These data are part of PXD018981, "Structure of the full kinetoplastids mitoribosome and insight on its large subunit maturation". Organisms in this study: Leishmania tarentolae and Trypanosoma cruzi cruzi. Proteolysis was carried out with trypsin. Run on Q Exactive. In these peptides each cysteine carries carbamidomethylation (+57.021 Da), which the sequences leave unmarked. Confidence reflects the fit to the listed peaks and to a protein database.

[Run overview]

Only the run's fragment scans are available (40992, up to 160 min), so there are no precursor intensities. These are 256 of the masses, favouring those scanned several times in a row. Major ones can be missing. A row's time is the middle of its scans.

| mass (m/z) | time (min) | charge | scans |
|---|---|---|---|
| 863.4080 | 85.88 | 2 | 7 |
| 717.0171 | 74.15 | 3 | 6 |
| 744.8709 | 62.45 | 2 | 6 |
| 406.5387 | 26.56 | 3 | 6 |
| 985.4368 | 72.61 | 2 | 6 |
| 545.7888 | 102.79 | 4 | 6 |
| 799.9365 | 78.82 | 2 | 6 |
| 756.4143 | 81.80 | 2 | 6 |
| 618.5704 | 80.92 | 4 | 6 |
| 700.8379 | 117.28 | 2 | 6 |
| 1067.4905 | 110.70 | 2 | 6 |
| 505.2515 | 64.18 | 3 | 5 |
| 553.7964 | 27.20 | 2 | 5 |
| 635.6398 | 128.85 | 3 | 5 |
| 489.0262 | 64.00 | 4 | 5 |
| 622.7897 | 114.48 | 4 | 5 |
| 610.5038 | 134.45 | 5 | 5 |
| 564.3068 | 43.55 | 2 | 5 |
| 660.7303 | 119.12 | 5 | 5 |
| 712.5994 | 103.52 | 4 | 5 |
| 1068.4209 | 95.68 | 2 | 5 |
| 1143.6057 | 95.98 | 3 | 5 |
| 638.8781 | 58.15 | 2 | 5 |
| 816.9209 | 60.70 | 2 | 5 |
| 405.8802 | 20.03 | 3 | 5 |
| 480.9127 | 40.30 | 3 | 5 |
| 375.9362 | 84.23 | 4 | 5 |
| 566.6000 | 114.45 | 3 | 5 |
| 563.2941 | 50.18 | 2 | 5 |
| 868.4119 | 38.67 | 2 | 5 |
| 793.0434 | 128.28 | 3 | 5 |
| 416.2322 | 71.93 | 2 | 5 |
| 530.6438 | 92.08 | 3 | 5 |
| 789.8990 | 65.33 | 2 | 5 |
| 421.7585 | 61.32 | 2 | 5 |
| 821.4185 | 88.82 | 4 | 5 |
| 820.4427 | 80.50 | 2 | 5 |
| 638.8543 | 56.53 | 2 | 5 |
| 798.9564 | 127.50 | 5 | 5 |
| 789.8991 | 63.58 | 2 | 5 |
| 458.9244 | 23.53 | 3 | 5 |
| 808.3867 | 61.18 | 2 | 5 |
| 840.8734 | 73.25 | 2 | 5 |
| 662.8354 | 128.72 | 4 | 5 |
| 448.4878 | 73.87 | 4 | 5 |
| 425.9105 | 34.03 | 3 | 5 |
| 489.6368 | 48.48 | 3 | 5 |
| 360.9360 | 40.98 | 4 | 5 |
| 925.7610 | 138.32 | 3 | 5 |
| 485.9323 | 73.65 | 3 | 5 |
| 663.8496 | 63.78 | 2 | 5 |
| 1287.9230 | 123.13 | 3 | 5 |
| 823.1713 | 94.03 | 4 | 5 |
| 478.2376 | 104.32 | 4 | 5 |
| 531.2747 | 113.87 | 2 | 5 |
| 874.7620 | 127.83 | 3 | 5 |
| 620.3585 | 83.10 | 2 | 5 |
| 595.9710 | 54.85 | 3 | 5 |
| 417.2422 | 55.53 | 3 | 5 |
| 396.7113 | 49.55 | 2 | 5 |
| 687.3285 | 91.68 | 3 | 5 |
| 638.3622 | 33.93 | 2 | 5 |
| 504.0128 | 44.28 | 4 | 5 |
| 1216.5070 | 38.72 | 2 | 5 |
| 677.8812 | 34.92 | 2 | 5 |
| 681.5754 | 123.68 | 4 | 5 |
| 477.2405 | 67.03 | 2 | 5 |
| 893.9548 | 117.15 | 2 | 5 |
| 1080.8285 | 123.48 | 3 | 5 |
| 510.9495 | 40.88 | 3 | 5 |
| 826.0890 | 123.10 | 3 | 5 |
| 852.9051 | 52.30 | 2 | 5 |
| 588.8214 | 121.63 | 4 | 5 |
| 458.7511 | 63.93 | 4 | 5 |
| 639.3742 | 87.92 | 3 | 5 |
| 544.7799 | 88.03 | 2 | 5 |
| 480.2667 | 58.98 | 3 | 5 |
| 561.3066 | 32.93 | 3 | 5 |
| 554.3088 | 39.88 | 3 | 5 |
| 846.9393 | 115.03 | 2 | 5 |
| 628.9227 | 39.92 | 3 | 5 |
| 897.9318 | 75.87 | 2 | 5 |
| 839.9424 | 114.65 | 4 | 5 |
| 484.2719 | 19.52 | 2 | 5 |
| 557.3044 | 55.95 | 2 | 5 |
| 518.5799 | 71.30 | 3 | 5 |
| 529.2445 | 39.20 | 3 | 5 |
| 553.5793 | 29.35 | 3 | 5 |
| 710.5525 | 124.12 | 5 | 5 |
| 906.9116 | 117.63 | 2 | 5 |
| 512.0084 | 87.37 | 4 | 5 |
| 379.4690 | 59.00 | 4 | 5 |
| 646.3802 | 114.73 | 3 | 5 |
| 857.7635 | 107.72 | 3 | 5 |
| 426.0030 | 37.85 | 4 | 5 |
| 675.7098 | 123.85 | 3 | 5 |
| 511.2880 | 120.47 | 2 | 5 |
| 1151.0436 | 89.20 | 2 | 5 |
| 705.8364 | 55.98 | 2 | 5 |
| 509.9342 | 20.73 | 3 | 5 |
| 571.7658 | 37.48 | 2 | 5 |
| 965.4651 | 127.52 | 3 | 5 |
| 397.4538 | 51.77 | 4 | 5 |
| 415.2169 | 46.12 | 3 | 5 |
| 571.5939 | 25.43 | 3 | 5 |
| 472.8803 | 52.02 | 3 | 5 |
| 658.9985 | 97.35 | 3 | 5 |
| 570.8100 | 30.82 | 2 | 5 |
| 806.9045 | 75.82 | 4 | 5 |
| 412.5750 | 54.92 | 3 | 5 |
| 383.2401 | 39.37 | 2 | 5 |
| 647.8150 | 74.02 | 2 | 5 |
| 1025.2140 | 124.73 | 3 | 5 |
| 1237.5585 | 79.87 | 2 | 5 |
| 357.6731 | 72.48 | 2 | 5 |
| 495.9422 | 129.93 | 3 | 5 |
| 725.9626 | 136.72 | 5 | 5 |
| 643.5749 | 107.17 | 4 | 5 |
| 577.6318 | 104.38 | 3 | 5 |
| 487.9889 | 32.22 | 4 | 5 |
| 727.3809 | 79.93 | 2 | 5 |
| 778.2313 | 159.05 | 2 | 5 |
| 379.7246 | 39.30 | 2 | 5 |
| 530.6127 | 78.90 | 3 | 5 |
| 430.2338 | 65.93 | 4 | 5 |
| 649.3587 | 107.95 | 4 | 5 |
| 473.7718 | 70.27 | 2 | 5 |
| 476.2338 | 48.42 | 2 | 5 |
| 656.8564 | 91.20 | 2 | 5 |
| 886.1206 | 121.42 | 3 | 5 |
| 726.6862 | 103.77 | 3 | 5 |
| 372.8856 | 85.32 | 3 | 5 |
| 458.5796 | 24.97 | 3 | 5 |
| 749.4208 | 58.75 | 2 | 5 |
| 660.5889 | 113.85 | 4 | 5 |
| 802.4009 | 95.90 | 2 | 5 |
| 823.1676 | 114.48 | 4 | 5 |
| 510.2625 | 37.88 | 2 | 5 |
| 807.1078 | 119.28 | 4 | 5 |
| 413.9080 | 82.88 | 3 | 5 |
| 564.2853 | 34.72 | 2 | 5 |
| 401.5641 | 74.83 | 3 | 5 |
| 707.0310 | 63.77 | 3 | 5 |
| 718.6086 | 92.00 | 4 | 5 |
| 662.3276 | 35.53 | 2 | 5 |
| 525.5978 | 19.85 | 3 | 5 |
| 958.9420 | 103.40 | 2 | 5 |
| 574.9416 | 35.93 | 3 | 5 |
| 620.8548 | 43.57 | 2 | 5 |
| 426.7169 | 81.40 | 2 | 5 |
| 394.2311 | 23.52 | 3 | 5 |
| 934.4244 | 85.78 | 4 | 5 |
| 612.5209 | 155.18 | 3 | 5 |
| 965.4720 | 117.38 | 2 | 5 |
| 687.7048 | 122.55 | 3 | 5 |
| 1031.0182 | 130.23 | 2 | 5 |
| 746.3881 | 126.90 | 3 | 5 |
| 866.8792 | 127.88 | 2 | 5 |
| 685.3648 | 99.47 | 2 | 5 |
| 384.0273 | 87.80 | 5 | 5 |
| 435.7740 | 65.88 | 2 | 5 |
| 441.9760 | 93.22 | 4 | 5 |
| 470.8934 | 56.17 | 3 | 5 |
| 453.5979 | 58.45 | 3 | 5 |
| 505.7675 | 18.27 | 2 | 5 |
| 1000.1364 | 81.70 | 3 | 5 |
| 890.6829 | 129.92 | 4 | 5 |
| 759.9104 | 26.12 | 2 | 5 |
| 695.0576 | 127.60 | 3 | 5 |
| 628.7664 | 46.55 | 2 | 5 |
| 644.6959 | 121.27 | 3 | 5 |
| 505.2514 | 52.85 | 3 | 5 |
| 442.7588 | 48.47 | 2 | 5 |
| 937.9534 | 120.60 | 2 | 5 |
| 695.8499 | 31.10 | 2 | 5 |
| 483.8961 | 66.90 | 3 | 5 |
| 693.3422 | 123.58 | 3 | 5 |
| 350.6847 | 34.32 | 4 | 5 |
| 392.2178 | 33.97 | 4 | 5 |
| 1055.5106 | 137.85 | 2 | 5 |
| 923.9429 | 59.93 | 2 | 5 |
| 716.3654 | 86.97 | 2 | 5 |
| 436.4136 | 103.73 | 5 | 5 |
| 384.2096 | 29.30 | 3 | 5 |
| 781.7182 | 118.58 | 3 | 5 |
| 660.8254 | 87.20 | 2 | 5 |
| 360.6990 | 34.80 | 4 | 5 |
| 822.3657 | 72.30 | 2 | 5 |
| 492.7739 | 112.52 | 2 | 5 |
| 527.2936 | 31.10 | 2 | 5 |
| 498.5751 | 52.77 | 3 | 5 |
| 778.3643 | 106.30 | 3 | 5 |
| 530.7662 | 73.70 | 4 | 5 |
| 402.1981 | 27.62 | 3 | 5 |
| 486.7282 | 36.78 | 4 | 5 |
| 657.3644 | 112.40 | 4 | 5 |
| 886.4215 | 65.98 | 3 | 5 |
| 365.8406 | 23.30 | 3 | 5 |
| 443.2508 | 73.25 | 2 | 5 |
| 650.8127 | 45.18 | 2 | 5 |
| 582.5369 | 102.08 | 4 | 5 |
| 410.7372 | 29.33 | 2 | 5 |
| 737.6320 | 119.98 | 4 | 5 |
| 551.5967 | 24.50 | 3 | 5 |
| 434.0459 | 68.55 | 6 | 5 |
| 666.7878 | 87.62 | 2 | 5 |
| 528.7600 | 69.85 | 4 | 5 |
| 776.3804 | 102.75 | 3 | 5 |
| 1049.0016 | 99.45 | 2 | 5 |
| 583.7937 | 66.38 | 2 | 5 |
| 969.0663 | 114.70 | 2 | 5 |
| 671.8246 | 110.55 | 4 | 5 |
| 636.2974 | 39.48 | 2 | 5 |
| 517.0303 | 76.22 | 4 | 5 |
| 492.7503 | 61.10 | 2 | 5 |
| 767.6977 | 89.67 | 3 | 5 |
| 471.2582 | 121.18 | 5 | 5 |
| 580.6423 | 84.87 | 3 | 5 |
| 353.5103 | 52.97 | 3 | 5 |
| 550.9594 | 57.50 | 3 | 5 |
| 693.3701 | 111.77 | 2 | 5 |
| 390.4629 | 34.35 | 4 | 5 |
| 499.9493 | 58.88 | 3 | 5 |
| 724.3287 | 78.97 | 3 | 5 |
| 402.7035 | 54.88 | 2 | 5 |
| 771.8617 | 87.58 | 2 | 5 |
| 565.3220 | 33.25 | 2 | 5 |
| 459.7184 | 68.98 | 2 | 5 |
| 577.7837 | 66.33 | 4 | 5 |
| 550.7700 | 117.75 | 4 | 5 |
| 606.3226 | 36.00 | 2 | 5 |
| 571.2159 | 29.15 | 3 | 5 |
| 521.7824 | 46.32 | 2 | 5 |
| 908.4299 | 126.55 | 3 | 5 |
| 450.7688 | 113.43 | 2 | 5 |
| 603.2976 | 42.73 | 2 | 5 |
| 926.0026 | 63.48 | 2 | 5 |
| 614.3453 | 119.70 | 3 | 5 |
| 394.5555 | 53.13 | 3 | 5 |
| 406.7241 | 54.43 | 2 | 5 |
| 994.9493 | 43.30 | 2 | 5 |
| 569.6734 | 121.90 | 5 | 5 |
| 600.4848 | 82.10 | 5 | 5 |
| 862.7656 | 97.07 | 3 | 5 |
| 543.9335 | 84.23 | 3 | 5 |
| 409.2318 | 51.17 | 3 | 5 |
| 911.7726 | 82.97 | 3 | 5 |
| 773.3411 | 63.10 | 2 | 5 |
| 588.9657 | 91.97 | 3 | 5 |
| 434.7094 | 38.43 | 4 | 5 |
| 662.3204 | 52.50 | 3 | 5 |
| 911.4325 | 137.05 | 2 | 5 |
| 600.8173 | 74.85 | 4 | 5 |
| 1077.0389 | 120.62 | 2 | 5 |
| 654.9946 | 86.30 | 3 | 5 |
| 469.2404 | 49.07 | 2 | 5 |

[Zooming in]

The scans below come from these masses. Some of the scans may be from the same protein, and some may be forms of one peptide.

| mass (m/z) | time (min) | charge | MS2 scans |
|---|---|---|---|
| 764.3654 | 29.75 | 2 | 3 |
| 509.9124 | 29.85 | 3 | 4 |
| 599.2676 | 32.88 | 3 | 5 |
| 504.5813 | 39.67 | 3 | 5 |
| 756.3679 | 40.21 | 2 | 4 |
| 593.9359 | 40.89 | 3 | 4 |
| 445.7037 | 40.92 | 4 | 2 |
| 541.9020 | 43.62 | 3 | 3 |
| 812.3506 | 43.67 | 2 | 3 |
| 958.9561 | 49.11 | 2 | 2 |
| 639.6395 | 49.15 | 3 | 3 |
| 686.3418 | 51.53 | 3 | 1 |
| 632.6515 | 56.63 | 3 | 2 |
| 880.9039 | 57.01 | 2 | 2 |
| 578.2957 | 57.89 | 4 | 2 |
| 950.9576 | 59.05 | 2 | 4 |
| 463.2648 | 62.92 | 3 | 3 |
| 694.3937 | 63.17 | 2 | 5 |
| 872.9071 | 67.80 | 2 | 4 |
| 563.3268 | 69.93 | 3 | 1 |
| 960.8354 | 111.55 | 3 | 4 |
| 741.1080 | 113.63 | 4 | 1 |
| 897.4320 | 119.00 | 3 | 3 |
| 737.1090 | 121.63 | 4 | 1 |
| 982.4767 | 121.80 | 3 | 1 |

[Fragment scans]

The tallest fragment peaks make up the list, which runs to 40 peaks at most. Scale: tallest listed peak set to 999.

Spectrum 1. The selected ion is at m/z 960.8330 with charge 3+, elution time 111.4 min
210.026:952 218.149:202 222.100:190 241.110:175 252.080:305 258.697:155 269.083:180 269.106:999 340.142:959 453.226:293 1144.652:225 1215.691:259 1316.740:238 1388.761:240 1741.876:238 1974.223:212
Peptide matches:
1. MHALQEQQDAAAAKATATALKDADIVAK, 90%
Assigned peaks: 218.149 -> y2, 1144.652 -> y11, 1215.691 -> y12, 1316.740 -> y13, 269.106 -> b2, 340.142 -> b3, 453.226 -> b4, 241.110 -> a2

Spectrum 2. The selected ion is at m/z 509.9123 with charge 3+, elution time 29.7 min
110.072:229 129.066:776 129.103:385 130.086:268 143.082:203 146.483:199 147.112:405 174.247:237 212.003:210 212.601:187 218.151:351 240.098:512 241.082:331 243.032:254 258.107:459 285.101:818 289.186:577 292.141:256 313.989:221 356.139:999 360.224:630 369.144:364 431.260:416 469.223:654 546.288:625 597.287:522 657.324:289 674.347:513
Peptide matches:
1. M[Oxidation]HALQEQQDAAAAK, 99%
Assigned peaks: 147.112 -> y1, 218.151 -> y2, 289.186 -> y3, 360.224 -> y4, 431.260 -> y5, 546.288 -> y6, 674.347 -> y7, 285.101 -> b2, 356.139 -> b3, 469.223 -> b4, 597.287 -> b5, 129.103 -> y1-H2O, 130.086 -> y1-NH3, 657.324 -> y7-NH3, 292.141 -> b3-CH4SO, 143.082 -> int AA, 240.098 -> int QE-H2O, 258.107 -> int QE, 110.072 -> imm(H)

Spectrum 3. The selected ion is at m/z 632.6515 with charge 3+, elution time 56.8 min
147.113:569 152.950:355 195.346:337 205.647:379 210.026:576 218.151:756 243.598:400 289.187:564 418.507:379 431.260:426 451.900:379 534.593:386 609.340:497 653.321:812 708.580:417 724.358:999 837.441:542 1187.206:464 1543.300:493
Relative to scan 2, this peptide measures about 368.22 Da heavier. The peaks in common include that scan's y1, y2, y3 and y5. Moved by the same mass: that scan's b2 to 653.321 (b5 here), b3 to 724.358 (b6 here), b4 to 837.441 (b7 here).
Peptide matches:
1. LDRMHALQEQQDAAAAK, 90%
Assigned peaks: 147.113 -> y1, 218.151 -> y2, 289.187 -> y3, 431.260 -> y5, 653.321 -> b5, 724.358 -> b6, 837.441 -> b7

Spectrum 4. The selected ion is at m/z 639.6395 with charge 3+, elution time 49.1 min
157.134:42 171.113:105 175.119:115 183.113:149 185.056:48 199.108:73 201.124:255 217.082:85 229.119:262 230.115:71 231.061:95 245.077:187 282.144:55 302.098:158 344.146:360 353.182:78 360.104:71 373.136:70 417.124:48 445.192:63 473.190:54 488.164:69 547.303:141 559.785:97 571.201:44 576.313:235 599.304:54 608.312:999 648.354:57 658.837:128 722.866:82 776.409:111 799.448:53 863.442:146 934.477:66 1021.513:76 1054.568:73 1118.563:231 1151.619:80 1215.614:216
Peptide matches:
1. LDDEGATPPSASGATPM[Oxidation]KR, 99%
Assigned peaks: 175.119 -> y1, 547.303 -> y4, 648.354 -> y5, 776.409 -> y7, 863.442 -> y8, 934.477 -> y9, 1021.513 -> y10, 1118.563 -> y11, 559.785 -> y11(2+), 1215.614 -> y12, 608.312 -> y12(2+), 658.837 -> y13(2+), 722.866 -> y15(2+), 229.119 -> b2, 344.146 -> b3, 473.190 -> b4, 799.448 -> y8-CH4SO, 1054.568 -> y11-CH4SO, 1151.619 -> y12-CH4SO, 576.313 -> y12-CH4SO(2+), 599.304 -> y12-H2O(2+), 201.124 -> a2, 445.192 -> a4, 171.113 -> int TP-CO, 199.108 -> int TP, 217.082 -> int DE-CO, 230.115 -> int GAT, 231.061 -> int DD, 245.077 -> int DE, 282.144 -> int PPS, 302.098 -> int DEG, 353.182 -> int PPSA, 360.104 -> int DDE, 373.136 -> int DEGA, 417.124 -> int DDEG

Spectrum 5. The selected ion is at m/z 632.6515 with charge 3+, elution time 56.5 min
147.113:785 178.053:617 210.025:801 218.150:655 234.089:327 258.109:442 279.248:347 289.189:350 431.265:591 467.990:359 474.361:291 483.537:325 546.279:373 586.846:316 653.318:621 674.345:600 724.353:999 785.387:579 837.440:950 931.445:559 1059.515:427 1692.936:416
The same precursor as scan 3 and at about the same time. Shared peaks include scan 3's b5, b6, b7, y1, y2, y3 and y5.
Peptide matches:
1. LDRMHALQEQQDAAAAK, 99%
Assigned peaks: 147.113 -> y1, 218.150 -> y2, 289.189 -> y3, 431.265 -> y5, 546.279 -> y6, 674.345 -> y7, 931.445 -> y9, 1059.515 -> y10, 653.318 -> b5, 724.353 -> b6, 837.440 -> b7, 785.387 -> y8-NH3, 258.109 -> int QE

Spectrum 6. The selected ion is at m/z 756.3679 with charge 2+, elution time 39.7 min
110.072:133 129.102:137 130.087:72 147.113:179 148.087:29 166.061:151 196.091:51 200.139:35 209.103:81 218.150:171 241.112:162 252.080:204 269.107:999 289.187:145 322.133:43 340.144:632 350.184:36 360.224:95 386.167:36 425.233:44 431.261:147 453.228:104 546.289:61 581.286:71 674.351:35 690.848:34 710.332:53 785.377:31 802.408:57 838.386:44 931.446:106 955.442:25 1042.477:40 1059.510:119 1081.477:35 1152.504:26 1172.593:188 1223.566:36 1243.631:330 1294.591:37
Against scan 2, this peptide measures about 15.99 Da lighter. Shared peaks include scan 2's y1, y2, y3, y4, y5, y6 and y7. Shifted by that mass: that scan's b2 to 269.107, b3 to 340.144, b4 to 453.228, b5 to 581.286.
Peptide matches:
1. MHALQEQQDAAAAK, 99%
Assigned peaks: 147.113 -> y1, 218.150 -> y2, 289.187 -> y3, 360.224 -> y4, 431.261 -> y5, 546.289 -> y6, 674.351 -> y7, 802.408 -> y8, 931.446 -> y9, 1059.510 -> y10, 1172.593 -> y11, 1243.631 -> y12, 690.848 -> y13(2+), 269.107 -> b2, 340.144 -> b3, 453.228 -> b4, 581.286 -> b5, 710.332 -> b6, 838.386 -> b7, 1081.477 -> b9, 1152.504 -> b10, 1294.591 -> b12, 129.102 -> y1-H2O, 130.087 -> y1-NH3, 200.139 -> y2-H2O, 785.377 -> y8-NH3, 1042.477 -> y10-NH3, 322.133 -> b3-H2O, 241.112 -> a2, 425.233 -> a4, 209.103 -> int HA, 386.167 -> int QEQ, 110.072 -> imm(H)

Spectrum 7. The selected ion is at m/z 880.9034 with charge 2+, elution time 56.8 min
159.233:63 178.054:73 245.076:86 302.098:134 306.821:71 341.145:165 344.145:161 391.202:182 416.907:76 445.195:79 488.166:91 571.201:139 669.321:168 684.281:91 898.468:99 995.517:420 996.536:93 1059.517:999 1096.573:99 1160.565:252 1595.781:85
Relative to scan 4, this peptide measures about 156.10 Da lighter. Shared peaks include that scan's b3. Moved by the same mass: scan 4's y4 to 391.202 (y3 here), y12 to 1059.517 (y11 here).
Peptide matches:
1. LDDEGATPPSASGATPM[Oxidation]K, 60%
Assigned peaks: 391.202 -> y3, 1059.517 -> y11, 1160.565 -> y12, 344.145 -> b3, 898.468 -> y10-CH4SO, 995.517 -> y11-CH4SO, 684.281 -> b7-H2O, 245.076 -> int DE, 302.098 -> int DEG

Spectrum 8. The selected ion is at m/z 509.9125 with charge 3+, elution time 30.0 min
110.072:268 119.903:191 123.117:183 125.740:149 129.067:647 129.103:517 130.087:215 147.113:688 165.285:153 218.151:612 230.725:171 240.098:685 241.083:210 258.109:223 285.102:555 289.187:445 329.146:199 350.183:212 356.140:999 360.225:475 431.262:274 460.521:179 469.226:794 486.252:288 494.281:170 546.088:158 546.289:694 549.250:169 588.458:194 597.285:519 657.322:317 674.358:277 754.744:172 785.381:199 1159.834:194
Same precursor as scan 2 and at about the same time. Recurring here: that scan's b4, b5, y1, y2, y3, y4, y5 and y6.
Peptide matches:
1. M[Oxidation]HALQEQQDAAAAK, 99%
Assigned peaks: 147.113 -> y1, 218.151 -> y2, 289.187 -> y3, 360.225 -> y4, 431.262 -> y5, 546.289 -> y6, 285.102 -> b2, 356.140 -> b3, 469.226 -> b4, 597.285 -> b5, 129.103 -> y1-H2O, 130.087 -> y1-NH3, 657.322 -> y7-NH3, 785.381 -> y8-NH3, 240.098 -> int QE-H2O, 258.109 -> int QE, 329.146 -> int DAAA, 110.072 -> imm(H)

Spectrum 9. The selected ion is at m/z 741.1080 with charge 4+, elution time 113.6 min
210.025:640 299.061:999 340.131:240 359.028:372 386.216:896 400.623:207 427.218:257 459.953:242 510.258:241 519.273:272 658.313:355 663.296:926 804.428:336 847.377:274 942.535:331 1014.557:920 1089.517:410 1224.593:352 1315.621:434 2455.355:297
Peptide matches:
1. DRM[Oxidation]IMPSLETLQQSPEMMAQNKPGGR, 30%
2. DRMIM[Oxidation]PSLETLQQSPEMMAQNKPGGR, 30%
Positional isomers that this scan does not fully resolve.
Assigned peaks (first sequence): 386.216 -> y4, 1315.621 -> y12, 658.313 -> y12(2+), 663.296 -> b5, 847.377 -> b7, 1089.517 -> b9, 427.218 -> int PSLE

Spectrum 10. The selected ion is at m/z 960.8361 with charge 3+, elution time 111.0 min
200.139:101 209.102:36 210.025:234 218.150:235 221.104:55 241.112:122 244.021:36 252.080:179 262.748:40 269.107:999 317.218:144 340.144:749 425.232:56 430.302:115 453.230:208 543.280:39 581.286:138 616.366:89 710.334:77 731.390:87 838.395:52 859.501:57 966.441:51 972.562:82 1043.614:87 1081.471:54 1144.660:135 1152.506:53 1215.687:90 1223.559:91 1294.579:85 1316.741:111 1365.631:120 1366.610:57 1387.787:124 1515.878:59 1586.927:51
Same precursor as scan 1 and at about the same time. Shared peaks include that scan's b2, b3, b4, y2, y11, y12 and y13.
Peptide matches:
1. MHALQEQQDAAAAKATATALKDADIVAK, 99%
Assigned peaks: 218.150 -> y2, 317.218 -> y3, 430.302 -> y4, 616.366 -> y6, 731.390 -> y7, 859.501 -> y8, 972.562 -> y9, 1043.614 -> y10, 1144.660 -> y11, 1215.687 -> y12, 1316.741 -> y13, 1387.787 -> y14, 1515.878 -> y15, 1586.927 -> y16, 269.107 -> b2, 340.144 -> b3, 453.230 -> b4, 581.286 -> b5, 710.334 -> b6, 838.395 -> b7, 966.441 -> b8, 1081.471 -> b9, 1152.506 -> b10, 1223.559 -> b11, 1294.579 -> b12, 1365.631 -> b13, 200.139 -> y2-H2O, 241.112 -> a2, 425.232 -> a4, 209.102 -> int HA

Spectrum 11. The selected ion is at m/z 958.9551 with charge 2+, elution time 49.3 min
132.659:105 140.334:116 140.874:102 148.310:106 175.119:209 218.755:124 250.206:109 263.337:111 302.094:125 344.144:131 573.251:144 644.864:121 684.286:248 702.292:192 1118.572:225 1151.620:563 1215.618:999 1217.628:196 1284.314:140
Same neutral mass as scan 4, at another charge and at about the same time. The peaks in common include that scan's b3, y1, y11 and y12.
Peptide matches:
1. LDDEGATPPSASGATPM[Oxidation]KR, 60%
Assigned peaks: 175.119 -> y1, 1118.572 -> y11, 1215.618 -> y12, 344.144 -> b3, 702.292 -> b7, 1151.620 -> y12-CH4SO, 684.286 -> b7-H2O

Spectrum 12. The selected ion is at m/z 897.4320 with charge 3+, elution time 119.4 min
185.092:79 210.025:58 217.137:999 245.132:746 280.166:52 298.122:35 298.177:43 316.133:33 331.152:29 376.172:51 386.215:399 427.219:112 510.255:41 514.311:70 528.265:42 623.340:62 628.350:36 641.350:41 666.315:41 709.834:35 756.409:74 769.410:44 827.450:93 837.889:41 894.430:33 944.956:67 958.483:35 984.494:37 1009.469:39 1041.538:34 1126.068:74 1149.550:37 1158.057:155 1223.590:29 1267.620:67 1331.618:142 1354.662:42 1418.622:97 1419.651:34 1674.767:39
Peptide matches:
1. MIMPSLETLQQSPEM[Oxidation]MAQNKPGGR, 90%
2. MIMPSLETLQQSPEMM[Oxidation]AQNKPGGR, 10%
Positional isomers that this scan does not fully resolve.
Assigned peaks (first sequence): 386.215 -> y4, 514.311 -> y5, 628.350 -> y6, 756.409 -> y7, 827.450 -> y8, 958.483 -> y9, 1331.618 -> y12, 666.315 -> y12(2+), 709.834 -> y13(2+), 1674.767 -> y15, 837.889 -> y15(2+), 894.430 -> y16(2+), 944.956 -> y17(2+), 1009.469 -> y18(2+), 1158.057 -> y21(2+), 1223.590 -> y22(2+), 245.132 -> b2, 376.172 -> b3, 1267.620 -> y12-CH4SO, 1354.662 -> y13-CH4SO, 1149.550 -> y21-NH3(2+), 217.137 -> a2, 185.092 -> int PS, 280.166 -> int PSL-H2O, 298.122 -> int MPS-H2O, 298.177 -> int PSL, 316.133 -> int MPS, 427.219 -> int PSLE, 528.265 -> int PSLET, 641.350 -> int PSLETL

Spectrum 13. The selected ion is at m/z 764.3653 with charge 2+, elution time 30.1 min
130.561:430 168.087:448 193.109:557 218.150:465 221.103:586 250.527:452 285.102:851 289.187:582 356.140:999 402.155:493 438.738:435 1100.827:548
The same neutral mass as scan 8, in a different charge state and at about the same time. Shared peaks include scan 8's b2, b3, y2 and y3.
Peptide matches:
1. M[Oxidation]HALQEQQDAAAAK, 90%
Assigned peaks: 218.150 -> y2, 289.187 -> y3, 285.102 -> b2, 356.140 -> b3, 221.103 -> b2-CH4SO

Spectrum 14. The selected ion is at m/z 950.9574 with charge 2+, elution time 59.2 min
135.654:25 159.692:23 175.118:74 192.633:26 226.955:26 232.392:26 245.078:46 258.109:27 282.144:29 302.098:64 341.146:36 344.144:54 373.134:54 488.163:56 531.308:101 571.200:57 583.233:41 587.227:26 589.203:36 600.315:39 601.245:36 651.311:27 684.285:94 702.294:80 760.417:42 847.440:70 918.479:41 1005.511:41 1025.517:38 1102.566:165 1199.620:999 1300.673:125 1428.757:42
Compared with scan 4, this peptide measures about 16.00 Da lighter. Recurring here: that scan's b3 and y1. Shifted by that mass: that scan's y4 to 531.308, y7 to 760.417, y8 to 847.440, y9 to 918.479, y10 to 1005.511.
Peptide matches:
1. LDDEGATPPSASGATPMKR, 99%
Assigned peaks: 175.118 -> y1, 531.308 -> y4, 760.417 -> y7, 847.440 -> y8, 918.479 -> y9, 1005.511 -> y10, 1102.566 -> y11, 1199.620 -> y12, 600.315 -> y12(2+), 1300.673 -> y13, 344.144 -> b3, 601.245 -> b6, 702.294 -> b7, 583.233 -> b6-H2O, 684.285 -> b7-H2O, 245.078 -> int DE, 258.109 -> int EGA, 282.144 -> int PPS, 302.098 -> int DEG, 373.134 -> int DEGA

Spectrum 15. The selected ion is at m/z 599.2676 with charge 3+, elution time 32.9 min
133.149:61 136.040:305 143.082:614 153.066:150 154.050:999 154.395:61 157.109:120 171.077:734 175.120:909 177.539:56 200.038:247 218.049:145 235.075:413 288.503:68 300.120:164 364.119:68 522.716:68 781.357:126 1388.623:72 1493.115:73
Peptide matches:
1. SM[Oxidation]EETDEEREVNRR, 60%
Assigned peaks: 175.120 -> y1, 781.357 -> y12(2+), 235.075 -> b2, 364.119 -> b3, 157.109 -> y1-H2O, 171.077 -> b2-CH4SO, 300.120 -> b3-CH4SO

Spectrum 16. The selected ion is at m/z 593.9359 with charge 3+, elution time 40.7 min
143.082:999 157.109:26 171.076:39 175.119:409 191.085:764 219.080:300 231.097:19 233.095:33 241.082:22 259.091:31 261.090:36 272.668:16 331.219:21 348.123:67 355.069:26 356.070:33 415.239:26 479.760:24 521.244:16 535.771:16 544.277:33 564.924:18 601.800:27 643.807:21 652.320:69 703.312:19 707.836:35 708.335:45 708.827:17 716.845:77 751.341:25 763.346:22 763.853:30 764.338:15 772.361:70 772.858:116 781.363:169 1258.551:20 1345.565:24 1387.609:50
Peptide matches:
1. SMEETDEEREVNRR, 99%
Assigned peaks: 175.119 -> y1, 331.219 -> y2, 272.668 -> y4(2+), 415.239 -> y6(2+), 479.760 -> y7(2+), 544.277 -> y8(2+), 601.800 -> y9(2+), 652.320 -> y10(2+), 716.845 -> y11(2+), 781.363 -> y12(2+), 521.244 -> y12(3+), 564.924 -> y13(3+), 219.080 -> b2, 348.123 -> b3, 157.109 -> y1-H2O, 535.771 -> y8-NH3(2+), 643.807 -> y10-NH3(2+), 707.836 -> y11-H2O(2+), 708.335 -> y11-NH3(2+), 772.361 -> y12-H2O(2+), 772.858 -> y12-NH3(2+), 191.085 -> a2, 231.097 -> int ET, 233.095 -> int ME-CO, 241.082 -> int EE-H2O, 259.091 -> int EE, 261.090 -> int ME

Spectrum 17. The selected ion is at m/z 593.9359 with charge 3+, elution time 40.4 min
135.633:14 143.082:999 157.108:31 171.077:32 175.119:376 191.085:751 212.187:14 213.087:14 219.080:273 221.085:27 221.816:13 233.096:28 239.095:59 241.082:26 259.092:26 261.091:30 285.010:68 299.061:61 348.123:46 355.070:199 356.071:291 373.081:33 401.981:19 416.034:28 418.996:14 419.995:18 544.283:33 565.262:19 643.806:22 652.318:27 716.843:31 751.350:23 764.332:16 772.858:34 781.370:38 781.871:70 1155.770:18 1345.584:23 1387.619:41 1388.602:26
The same precursor as scan 16 and at about the same time. The peaks in common include that scan's b2, b3, y1, y8(2+), y10(2+), y11(2+) and y12(2+).
Peptide matches:
1. SMEETDEEREVNRR, 90%
Assigned peaks: 175.119 -> y1, 544.283 -> y8(2+), 652.318 -> y10(2+), 716.843 -> y11(2+), 781.370 -> y12(2+), 219.080 -> b2, 348.123 -> b3, 157.108 -> y1-H2O, 643.806 -> y10-NH3(2+), 772.858 -> y12-NH3(2+), 191.085 -> a2, 233.096 -> int ME-CO, 241.082 -> int EE-H2O, 259.092 -> int EE, 261.091 -> int ME, 781.871 -> y12(2+) isotope

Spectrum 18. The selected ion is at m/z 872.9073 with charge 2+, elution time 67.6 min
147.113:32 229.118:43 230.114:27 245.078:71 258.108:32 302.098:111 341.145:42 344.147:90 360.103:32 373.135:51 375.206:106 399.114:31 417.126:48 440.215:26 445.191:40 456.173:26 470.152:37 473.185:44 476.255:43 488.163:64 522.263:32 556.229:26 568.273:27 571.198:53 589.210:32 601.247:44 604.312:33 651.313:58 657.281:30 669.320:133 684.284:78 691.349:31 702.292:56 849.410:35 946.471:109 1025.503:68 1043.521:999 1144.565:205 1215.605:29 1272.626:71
Compared with scan 14, the neutral mass is about 156.10 Da lighter. Shared peaks include that scan's b3, b6 and b7. Moved by the same mass: that scan's y4 to 375.206 (y3 here), y7 to 604.312 (y6 here), y8 to 691.349 (y7 here), y10 to 849.410 (y9 here), y11 to 946.471 (y10 here).
Peptide matches:
1. LDDEGATPPSASGATPMK, 99%
Assigned peaks: 147.113 -> y1, 375.206 -> y3, 476.255 -> y4, 604.312 -> y6, 691.349 -> y7, 849.410 -> y9, 946.471 -> y10, 1043.521 -> y11, 522.263 -> y11(2+), 1144.565 -> y12, 1215.605 -> y13, 1272.626 -> y14, 229.118 -> b2, 344.147 -> b3, 473.185 -> b4, 601.247 -> b6, 702.292 -> b7, 1025.503 -> y11-H2O, 684.284 -> b7-H2O, 445.191 -> a4, 230.114 -> int GAT, 245.078 -> int DE, 258.108 -> int EGA, 302.098 -> int DEG, 360.103 -> int DDE, 373.135 -> int DEGA, 417.126 -> int DDEG, 440.215 -> int PPSAS

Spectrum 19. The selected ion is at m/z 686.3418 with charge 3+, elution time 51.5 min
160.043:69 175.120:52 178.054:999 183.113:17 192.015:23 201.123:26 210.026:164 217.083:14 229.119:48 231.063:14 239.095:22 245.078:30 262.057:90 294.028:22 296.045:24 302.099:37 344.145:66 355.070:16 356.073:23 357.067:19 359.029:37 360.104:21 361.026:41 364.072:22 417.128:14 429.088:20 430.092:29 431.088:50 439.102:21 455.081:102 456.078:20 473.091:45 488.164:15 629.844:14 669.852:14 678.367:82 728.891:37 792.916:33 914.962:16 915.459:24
Relative to scan 14, the neutral mass is about 156.10 Da heavier. The peaks in common include that scan's b3 and y1. Shifted by that mass, divided by the ion's charge: scan 14's y12(2+) to 678.367 (y13(2+) here).
Peptide matches:
1. LDDEGATPPSASGATPMKRR, 90%
Assigned peaks: 175.120 -> y1, 629.844 -> y12(2+), 678.367 -> y13(2+), 728.891 -> y14(2+), 792.916 -> y16(2+), 914.962 -> y18(2+), 229.119 -> b2, 344.145 -> b3, 669.852 -> y13-NH3(2+), 201.123 -> a2, 915.459 -> y18(2+) isotope

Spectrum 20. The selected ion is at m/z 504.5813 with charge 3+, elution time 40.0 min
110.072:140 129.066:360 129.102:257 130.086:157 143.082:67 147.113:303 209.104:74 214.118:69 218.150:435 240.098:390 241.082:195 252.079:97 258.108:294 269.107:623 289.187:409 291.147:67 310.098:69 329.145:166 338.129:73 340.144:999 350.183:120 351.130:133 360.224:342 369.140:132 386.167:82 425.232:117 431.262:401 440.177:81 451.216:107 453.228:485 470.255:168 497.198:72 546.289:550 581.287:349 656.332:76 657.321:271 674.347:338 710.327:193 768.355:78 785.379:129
Same neutral mass as scan 6, in a different charge state and at about the same time. The peaks in common include scan 6's b6, y1, y2, y3, y4, y5, y6 and y7.
Peptide matches:
1. MHALQEQQDAAAAK, 99%
Assigned peaks: 147.113 -> y1, 218.150 -> y2, 289.187 -> y3, 360.224 -> y4, 431.262 -> y5, 546.289 -> y6, 674.347 -> y7, 269.107 -> b2, 340.144 -> b3, 453.228 -> b4, 581.287 -> b5, 291.147 -> b5(2+), 710.327 -> b6, 129.102 -> y1-H2O, 130.086 -> y1-NH3, 656.332 -> y7-H2O, 657.321 -> y7-NH3, 785.379 -> y8-NH3, 425.232 -> a4, 143.082 -> int AA, 209.104 -> int HA, 214.118 -> int AAA, 240.098 -> int QE-H2O, 258.108 -> int QE, 329.145 -> int DAAA, 386.167 -> int QEQ, 110.072 -> imm(H)

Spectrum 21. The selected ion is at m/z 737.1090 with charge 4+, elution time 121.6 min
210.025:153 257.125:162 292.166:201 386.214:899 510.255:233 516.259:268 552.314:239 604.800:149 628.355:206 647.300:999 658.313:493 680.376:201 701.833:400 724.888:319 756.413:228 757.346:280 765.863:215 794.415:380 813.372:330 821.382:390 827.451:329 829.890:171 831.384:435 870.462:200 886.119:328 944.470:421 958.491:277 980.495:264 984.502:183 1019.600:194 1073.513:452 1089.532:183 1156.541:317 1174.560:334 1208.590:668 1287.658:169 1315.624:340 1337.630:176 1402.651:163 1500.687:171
Compared with scan 12, this peptide measures about 255.13 Da heavier. Recurring here: that scan's y4, y6, y7, y8 and y9.
Peptide matches:
1. DRMIMPSLETLQQSPEMMAQNKPGGR, 99%
Assigned peaks: 386.214 -> y4, 628.355 -> y6, 756.413 -> y7, 827.451 -> y8, 958.491 -> y9, 1089.532 -> y10, 1315.624 -> y12, 658.313 -> y12(2+), 1402.651 -> y13, 701.833 -> y13(2+), 765.863 -> y14(2+), 829.890 -> y15(2+), 1337.630 -> y24(2+), 516.259 -> b4, 647.300 -> b5, 831.384 -> b7, 944.470 -> b8, 1073.513 -> b9, 1174.560 -> b10, 1287.658 -> b11, 757.346 -> y14-NH3(2+), 821.382 -> y15-NH3(2+), 813.372 -> b7-H2O, 1156.541 -> b10-H2O, 257.125 -> int QQ
Looks chimeric with: YKGVPRPAITNLHYEPMWNQTLYR/4 at m/z 737.63, with 292.166 -> b2, 552.314 -> y4, 680.376 -> y5, 794.415 -> y6, 980.495 -> y7, 1208.590 -> y9, 1500.687 -> y11

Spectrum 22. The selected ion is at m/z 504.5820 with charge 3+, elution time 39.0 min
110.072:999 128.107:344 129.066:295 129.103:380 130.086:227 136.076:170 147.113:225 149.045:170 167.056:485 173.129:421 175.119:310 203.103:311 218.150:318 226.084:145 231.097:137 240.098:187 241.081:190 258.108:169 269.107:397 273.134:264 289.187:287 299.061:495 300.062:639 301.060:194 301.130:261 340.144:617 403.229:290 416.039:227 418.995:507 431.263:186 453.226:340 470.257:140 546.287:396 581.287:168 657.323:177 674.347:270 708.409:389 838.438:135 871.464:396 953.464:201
The same precursor as scan 20. The peaks in common include scan 20's b4, b5, y1, y2, y3, y5, y6 and y7.
Peptide matches:
1. MHALQEQQDAAAAK, 99%
Assigned peaks: 147.113 -> y1, 218.150 -> y2, 289.187 -> y3, 431.263 -> y5, 546.287 -> y6, 674.347 -> y7, 269.107 -> b2, 340.144 -> b3, 453.226 -> b4, 581.287 -> b5, 129.103 -> y1-H2O, 130.086 -> y1-NH3, 657.323 -> y7-NH3, 258.108 -> int DAA, 110.072 -> imm(H)

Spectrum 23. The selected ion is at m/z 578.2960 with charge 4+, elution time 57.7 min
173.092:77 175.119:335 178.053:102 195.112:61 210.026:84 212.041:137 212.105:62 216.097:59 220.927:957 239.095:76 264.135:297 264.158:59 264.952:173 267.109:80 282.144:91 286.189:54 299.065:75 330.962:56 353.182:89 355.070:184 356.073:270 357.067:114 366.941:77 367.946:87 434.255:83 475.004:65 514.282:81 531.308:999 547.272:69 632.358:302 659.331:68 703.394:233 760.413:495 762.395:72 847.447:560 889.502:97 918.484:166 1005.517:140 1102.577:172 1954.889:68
Relative to scan 14, the neutral mass is about 409.25 Da heavier. Shared peaks include that scan's y1, y4, y7, y8, y9, y10 and y11.
Peptide matches:
1. RPRLDDEGATPPSASGATPMKR, 90%
Assigned peaks: 175.119 -> y1, 434.255 -> y3, 531.308 -> y4, 632.358 -> y5, 703.394 -> y6, 760.413 -> y7, 847.447 -> y8, 918.484 -> y9, 1005.517 -> y10, 1102.577 -> y11, 286.189 -> y2-NH3, 514.282 -> y4-NH3, 547.272 -> b10-H2O(2+), 173.092 -> int AT, 195.112 -> int PP, 216.097 -> int ASG, 264.135 -> int PPS-H2O, 282.144 -> int PPS, 353.182 -> int PPSA

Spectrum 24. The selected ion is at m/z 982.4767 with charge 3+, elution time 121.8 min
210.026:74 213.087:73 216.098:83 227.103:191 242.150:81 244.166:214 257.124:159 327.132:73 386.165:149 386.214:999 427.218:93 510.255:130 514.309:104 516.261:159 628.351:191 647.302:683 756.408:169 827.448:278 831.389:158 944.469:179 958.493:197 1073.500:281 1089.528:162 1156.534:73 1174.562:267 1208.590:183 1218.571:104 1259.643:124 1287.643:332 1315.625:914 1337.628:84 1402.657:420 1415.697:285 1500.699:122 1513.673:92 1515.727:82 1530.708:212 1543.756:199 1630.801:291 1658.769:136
Same neutral mass as scan 21, in a different charge state and at about the same time. The peaks in common include scan 21's y6, y7, y8, y9, y10, y12, y13 and y24(2+).
Peptide matches:
1. DRMIMPSLETLQQSPEMMAQNKPGGR, 99%
Assigned peaks: 386.214 -> y4, 514.309 -> y5, 628.351 -> y6, 756.408 -> y7, 827.448 -> y8, 958.493 -> y9, 1089.528 -> y10, 1218.571 -> y11, 1315.625 -> y12, 1402.657 -> y13, 1530.708 -> y14, 1658.769 -> y15, 1337.628 -> y24(2+), 516.261 -> b4, 647.302 -> b5, 831.389 -> b7, 944.469 -> b8, 1073.500 -> b9, 1174.562 -> b10, 1287.643 -> b11, 1415.697 -> b12, 1543.756 -> b13, 1630.801 -> b14, 1513.673 -> y14-NH3, 1156.534 -> b10-H2O, 1259.643 -> a11, 216.098 -> int QS, 227.103 -> int PE, 242.150 -> int LQ, 257.124 -> int QQ, 427.218 -> int PSLE

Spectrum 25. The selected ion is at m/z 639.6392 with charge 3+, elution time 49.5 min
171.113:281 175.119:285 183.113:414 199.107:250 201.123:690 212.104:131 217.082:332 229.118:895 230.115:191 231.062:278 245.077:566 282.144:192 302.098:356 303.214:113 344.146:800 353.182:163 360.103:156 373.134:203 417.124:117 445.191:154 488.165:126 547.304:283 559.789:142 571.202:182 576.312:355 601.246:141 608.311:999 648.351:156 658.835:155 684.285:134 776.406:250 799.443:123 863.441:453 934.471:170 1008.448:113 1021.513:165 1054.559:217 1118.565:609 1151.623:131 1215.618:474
The same precursor as scan 4 and at about the same time. Recurring here: scan 4's y8, y9, y10, y11, y11(2+), y12, y12(2+) and y13(2+).
Peptide matches:
1. LDDEGATPPSASGATPM[Oxidation]KR, 99%
Assigned peaks: 175.119 -> y1, 303.214 -> y2, 547.304 -> y4, 648.351 -> y5, 776.406 -> y7, 863.441 -> y8, 934.471 -> y9, 1021.513 -> y10, 1118.565 -> y11, 559.789 -> y11(2+), 1215.618 -> y12, 608.311 -> y12(2+), 658.835 -> y13(2+), 229.118 -> b2, 344.146 -> b3, 601.246 -> b6, 799.443 -> y8-CH4SO, 1054.559 -> y11-CH4SO, 1151.623 -> y12-CH4SO, 576.312 -> y12-CH4SO(2+), 684.285 -> b7-H2O, 201.123 -> a2, 171.113 -> int TP-CO, 199.107 -> int TP, 212.104 -> int GAT-H2O, 217.082 -> int DE-CO, 230.115 -> int GAT, 231.062 -> int DD, 245.077 -> int DE, 282.144 -> int PPS, 302.098 -> int DEG, 353.182 -> int PPSA, 360.103 -> int DDE, 373.134 -> int DEGA, 417.124 -> int DDEG

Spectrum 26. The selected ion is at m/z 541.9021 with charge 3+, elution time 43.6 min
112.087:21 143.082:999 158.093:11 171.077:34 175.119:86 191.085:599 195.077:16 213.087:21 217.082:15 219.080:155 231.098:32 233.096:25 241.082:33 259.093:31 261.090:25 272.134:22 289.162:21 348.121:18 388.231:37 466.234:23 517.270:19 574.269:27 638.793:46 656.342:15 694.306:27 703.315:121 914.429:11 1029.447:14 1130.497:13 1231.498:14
Compared with scan 16, this peptide measures about 156.10 Da lighter. Shared peaks include that scan's b2, b3 and y1. Shifted by that mass, divided by the ion's charge: that scan's y8(2+) to 466.234 (y7(2+) here), y10(2+) to 574.269 (y9(2+) here), y11(2+) to 638.793 (y10(2+) here), y12(2+) to 703.315 (y11(2+) here).
Peptide matches:
1. SMEETDEEREVNR, 99%
Assigned peaks: 175.119 -> y1, 289.162 -> y2, 388.231 -> y3, 517.270 -> y4, 466.234 -> y7(2+), 574.269 -> y9(2+), 638.793 -> y10(2+), 703.315 -> y11(2+), 219.080 -> b2, 348.121 -> b3, 158.093 -> y1-NH3, 272.134 -> y2-NH3, 656.342 -> y5-NH3, 914.429 -> y7-NH3, 694.306 -> y11-H2O(2+), 191.085 -> a2, 213.087 -> int ET-H2O, 217.082 -> int TD, 231.098 -> int ET, 233.096 -> int ME-CO, 241.082 -> int EE-H2O, 259.093 -> int EE, 261.090 -> int ME, 112.087 -> imm(R-NH3)

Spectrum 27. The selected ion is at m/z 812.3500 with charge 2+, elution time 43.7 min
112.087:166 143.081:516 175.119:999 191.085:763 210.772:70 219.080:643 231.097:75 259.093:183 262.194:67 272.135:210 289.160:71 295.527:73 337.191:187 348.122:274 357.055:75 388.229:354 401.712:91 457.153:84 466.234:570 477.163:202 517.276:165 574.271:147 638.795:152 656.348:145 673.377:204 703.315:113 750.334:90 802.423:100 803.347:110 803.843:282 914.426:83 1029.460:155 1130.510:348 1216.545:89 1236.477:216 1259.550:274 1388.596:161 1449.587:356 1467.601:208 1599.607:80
Same neutral mass as scan 26, in a different charge state and at about the same time. Shared peaks include that scan's y1, y2, y3, y4, y7(2+), y9(2+), y10(2+) and y11(2+).
Peptide matches:
1. SMEETDEEREVNR, 99%
Assigned peaks: 175.119 -> y1, 289.160 -> y2, 388.229 -> y3, 517.276 -> y4, 673.377 -> y5, 802.423 -> y6, 401.712 -> y6(2+), 466.234 -> y7(2+), 574.271 -> y9(2+), 638.795 -> y10(2+), 703.315 -> y11(2+), 219.080 -> b2, 348.122 -> b3, 477.163 -> b4, 1236.477 -> b10, 1449.587 -> b12, 272.135 -> y2-NH3, 656.348 -> y5-NH3, 914.426 -> y7-NH3, 1029.460 -> y8-NH3, 1130.510 -> y9-NH3, 1259.550 -> y10-NH3, 1388.596 -> y11-NH3, 191.085 -> a2, 803.347 -> precursor-H2O(2+), 803.843 -> precursor-NH3(2+), 231.097 -> int ET, 259.093 -> int EE, 112.087 -> imm(R-NH3)

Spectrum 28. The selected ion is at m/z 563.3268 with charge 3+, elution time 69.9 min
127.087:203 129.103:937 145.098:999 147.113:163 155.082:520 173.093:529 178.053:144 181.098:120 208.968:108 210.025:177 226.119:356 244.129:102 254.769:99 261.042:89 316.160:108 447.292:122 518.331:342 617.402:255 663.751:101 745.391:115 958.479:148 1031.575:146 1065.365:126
Peptide matches:
1. ATATALKDADIVAKATK, 99%
Assigned peaks: 147.113 -> y1, 447.292 -> y4, 518.331 -> y5, 617.402 -> y6, 1031.575 -> y10, 173.093 -> b2, 244.129 -> b3, 958.479 -> b10, 129.103 -> y1-H2O, 155.082 -> b2-H2O, 226.119 -> b3-H2O, 145.098 -> a2

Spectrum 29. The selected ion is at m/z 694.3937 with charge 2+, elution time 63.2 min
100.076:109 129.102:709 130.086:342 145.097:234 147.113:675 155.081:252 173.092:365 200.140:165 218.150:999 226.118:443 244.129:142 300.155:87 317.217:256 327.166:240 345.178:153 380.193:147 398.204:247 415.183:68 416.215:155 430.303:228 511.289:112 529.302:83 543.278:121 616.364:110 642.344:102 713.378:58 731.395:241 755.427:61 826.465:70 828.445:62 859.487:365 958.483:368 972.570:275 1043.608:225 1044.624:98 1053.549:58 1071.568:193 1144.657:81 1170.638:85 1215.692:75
Relative to scan 28, this peptide measures about 300.19 Da lighter. The peaks in common include scan 28's b2, b3, b10 and y1. Shifted by that mass: that scan's y5 to 218.150 (y2 here), y6 to 317.217 (y3 here), y10 to 731.395 (y7 here).
Peptide matches:
1. ATATALKDADIVAK, 99%
Assigned peaks: 147.113 -> y1, 218.150 -> y2, 317.217 -> y3, 430.303 -> y4, 616.364 -> y6, 731.395 -> y7, 859.487 -> y8, 972.570 -> y9, 1043.608 -> y10, 1144.657 -> y11, 1215.692 -> y12, 173.092 -> b2, 244.129 -> b3, 345.178 -> b4, 416.215 -> b5, 529.302 -> b6, 958.483 -> b10, 1071.568 -> b11, 1170.638 -> b12, 129.102 -> y1-H2O, 130.086 -> y1-NH3, 200.140 -> y2-H2O, 713.378 -> y7-H2O, 155.081 -> b2-H2O, 226.118 -> b3-H2O, 327.166 -> b4-H2O, 398.204 -> b5-H2O, 511.289 -> b6-H2O, 1053.549 -> b11-H2O, 145.097 -> a2, 300.155 -> int ADI, 415.183 -> int DADI

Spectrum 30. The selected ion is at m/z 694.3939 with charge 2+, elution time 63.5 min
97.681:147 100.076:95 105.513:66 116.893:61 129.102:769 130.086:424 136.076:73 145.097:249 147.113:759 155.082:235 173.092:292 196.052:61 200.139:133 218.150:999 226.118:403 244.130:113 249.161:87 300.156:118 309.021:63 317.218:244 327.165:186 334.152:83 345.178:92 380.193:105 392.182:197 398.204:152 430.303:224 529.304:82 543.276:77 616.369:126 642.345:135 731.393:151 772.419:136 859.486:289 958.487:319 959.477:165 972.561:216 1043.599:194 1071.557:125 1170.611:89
The same precursor as scan 29 and at about the same time. Shared peaks include that scan's y1, y2, y3, y4, y6, y7, y8 and y10.
Peptide matches:
1. ATATALKDADIVAK, 99%
Assigned peaks: 147.113 -> y1, 218.150 -> y2, 317.218 -> y3, 430.303 -> y4, 616.369 -> y6, 731.393 -> y7, 859.486 -> y8, 1043.599 -> y10, 173.092 -> b2, 244.130 -> b3, 345.178 -> b4, 529.304 -> b6, 772.419 -> b8, 958.487 -> b10, 1071.557 -> b11, 129.102 -> y1-H2O, 130.086 -> y1-NH3, 200.139 -> y2-H2O, 155.082 -> b2-H2O, 226.118 -> b3-H2O, 327.165 -> b4-H2O, 398.204 -> b5-H2O, 145.097 -> a2, 300.156 -> int ADI

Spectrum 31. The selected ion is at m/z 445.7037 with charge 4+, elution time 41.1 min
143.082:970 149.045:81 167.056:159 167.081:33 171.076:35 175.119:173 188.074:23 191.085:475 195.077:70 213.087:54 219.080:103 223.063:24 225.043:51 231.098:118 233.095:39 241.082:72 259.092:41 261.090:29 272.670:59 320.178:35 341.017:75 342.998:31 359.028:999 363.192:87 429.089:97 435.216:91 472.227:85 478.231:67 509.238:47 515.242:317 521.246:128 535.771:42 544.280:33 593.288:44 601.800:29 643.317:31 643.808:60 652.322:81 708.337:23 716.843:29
The same neutral mass as scan 16, at another charge and at about the same time. The peaks in common include that scan's b2, y1, y4(2+), y8(2+), y9(2+), y10(2+), y11(2+) and y12(3+).
Peptide matches:
1. SMEETDEEREVNRR, 99%
Assigned peaks: 175.119 -> y1, 272.670 -> y4(2+), 320.178 -> y7(3+), 544.280 -> y8(2+), 363.192 -> y8(3+), 601.800 -> y9(2+), 652.322 -> y10(2+), 435.216 -> y10(3+), 716.843 -> y11(2+), 478.231 -> y11(3+), 521.246 -> y12(3+), 219.080 -> b2, 535.771 -> y8-NH3(2+), 593.288 -> y9-NH3(2+), 643.317 -> y10-H2O(2+), 643.808 -> y10-NH3(2+), 191.085 -> a2

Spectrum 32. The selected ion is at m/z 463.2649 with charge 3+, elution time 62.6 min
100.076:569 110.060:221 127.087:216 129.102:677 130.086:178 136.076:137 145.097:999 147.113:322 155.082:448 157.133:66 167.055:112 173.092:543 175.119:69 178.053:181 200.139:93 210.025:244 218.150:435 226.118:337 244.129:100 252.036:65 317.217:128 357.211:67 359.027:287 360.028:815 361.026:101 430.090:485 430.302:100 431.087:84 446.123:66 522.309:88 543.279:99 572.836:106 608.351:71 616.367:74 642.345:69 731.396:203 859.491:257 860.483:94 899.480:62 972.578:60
The same neutral mass as scan 29, at another charge. Recurring here: scan 29's y1, y2, y3, y4, y6, y7, y8 and y9.
Peptide matches:
1. ATATALKDADIVAK, 99%
Assigned peaks: 147.113 -> y1, 218.150 -> y2, 317.217 -> y3, 430.302 -> y4, 616.367 -> y6, 731.396 -> y7, 859.491 -> y8, 972.578 -> y9, 522.309 -> y10(2+), 572.836 -> y11(2+), 608.351 -> y12(2+), 173.092 -> b2, 244.129 -> b3, 129.102 -> y1-H2O, 130.086 -> y1-NH3, 200.139 -> y2-H2O, 155.082 -> b2-H2O, 226.118 -> b3-H2O, 145.097 -> a2, 357.211 -> int LKD

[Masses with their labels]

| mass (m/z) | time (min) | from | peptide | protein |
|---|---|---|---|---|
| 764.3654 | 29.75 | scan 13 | M[Oxidation]HALQEQQDAAAAK | Uncharacterized protein (A0A640KU25) |
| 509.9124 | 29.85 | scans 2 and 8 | M[Oxidation]HALQEQQDAAAAK | Uncharacterized protein (A0A640KU25) |
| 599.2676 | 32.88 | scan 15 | SM[Oxidation]EETDEEREVNRR (uncertain) | Uncharacterized protein (A0A640KU25), if the peptide is right |
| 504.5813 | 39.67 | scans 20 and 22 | MHALQEQQDAAAAK | Uncharacterized protein (A0A640KU25) |
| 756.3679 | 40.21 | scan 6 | MHALQEQQDAAAAK | Uncharacterized protein (A0A640KU25) |
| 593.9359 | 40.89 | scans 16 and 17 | SMEETDEEREVNRR | Uncharacterized protein (A0A640KU25) |
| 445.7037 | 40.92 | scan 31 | SMEETDEEREVNRR | Uncharacterized protein (A0A640KU25) |
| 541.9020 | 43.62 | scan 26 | SMEETDEEREVNR | Uncharacterized protein (A0A640KU25) |
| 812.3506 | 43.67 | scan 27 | SMEETDEEREVNR | Uncharacterized protein (A0A640KU25) |
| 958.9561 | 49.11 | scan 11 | LDDEGATPPSASGATPM[Oxidation]KR (uncertain) | Uncharacterized protein (A0A640KU25), if the peptide is right |
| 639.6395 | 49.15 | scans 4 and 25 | LDDEGATPPSASGATPM[Oxidation]KR | Uncharacterized protein (A0A640KU25) |
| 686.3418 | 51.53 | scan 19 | LDDEGATPPSASGATPMKRR | Uncharacterized protein (A0A640KU25) |
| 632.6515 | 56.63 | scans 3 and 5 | LDRMHALQEQQDAAAAK | Uncharacterized protein (A0A640KU25) |
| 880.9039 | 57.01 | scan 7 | LDDEGATPPSASGATPM[Oxidation]K (uncertain) | Uncharacterized protein (A0A640KU25), if the peptide is right |
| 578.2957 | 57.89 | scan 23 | RPRLDDEGATPPSASGATPMKR | Uncharacterized protein (A0A640KU25) |
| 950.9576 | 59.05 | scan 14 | LDDEGATPPSASGATPMKR | Uncharacterized protein (A0A640KU25) |
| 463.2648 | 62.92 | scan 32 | ATATALKDADIVAK | Uncharacterized protein (A0A640KU25) |
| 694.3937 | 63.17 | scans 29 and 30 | ATATALKDADIVAK | Uncharacterized protein (A0A640KU25) |
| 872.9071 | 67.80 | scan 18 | LDDEGATPPSASGATPMK | Uncharacterized protein (A0A640KU25) |
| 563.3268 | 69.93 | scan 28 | ATATALKDADIVAKATK | Uncharacterized protein (A0A640KU25) |
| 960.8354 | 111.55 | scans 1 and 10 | MHALQEQQDAAAAKATATALKDADIVAK | Uncharacterized protein (A0A640KU25) |
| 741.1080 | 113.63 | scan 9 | DRM[Oxidation]IMPSLETLQQSPEMMAQNKPGGR (only a guess) | Uncharacterized protein (A0A640KU25), if the peptide is right |
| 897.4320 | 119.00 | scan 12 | MIMPSLETLQQSPEM[Oxidation]MAQNKPGGR (site uncertain) | Uncharacterized protein (A0A640KU25) |
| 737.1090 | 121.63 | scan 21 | DRMIMPSLETLQQSPEMMAQNKPGGR | Uncharacterized protein (A0A640KU25) |
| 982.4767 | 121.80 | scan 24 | DRMIMPSLETLQQSPEMMAQNKPGGR | Uncharacterized protein (A0A640KU25) |

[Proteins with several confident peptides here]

- Scans 1, 2, 3, 4, 5, 6, 8, 10, 12, 13, 14, 16, 17, 18, 19, 20, 21, 22, 23, 24, 25, 26, 27, 28, 29, 30, 31 and 32: 13 peptides of Uncharacterized protein (LtaPh_3535400, A0A640KU25). These scans cover residues 274-287, 303-325, 329-362 and 375-400 of its 440 residues. Scans 7, 9, 11 and 15 may belong here too.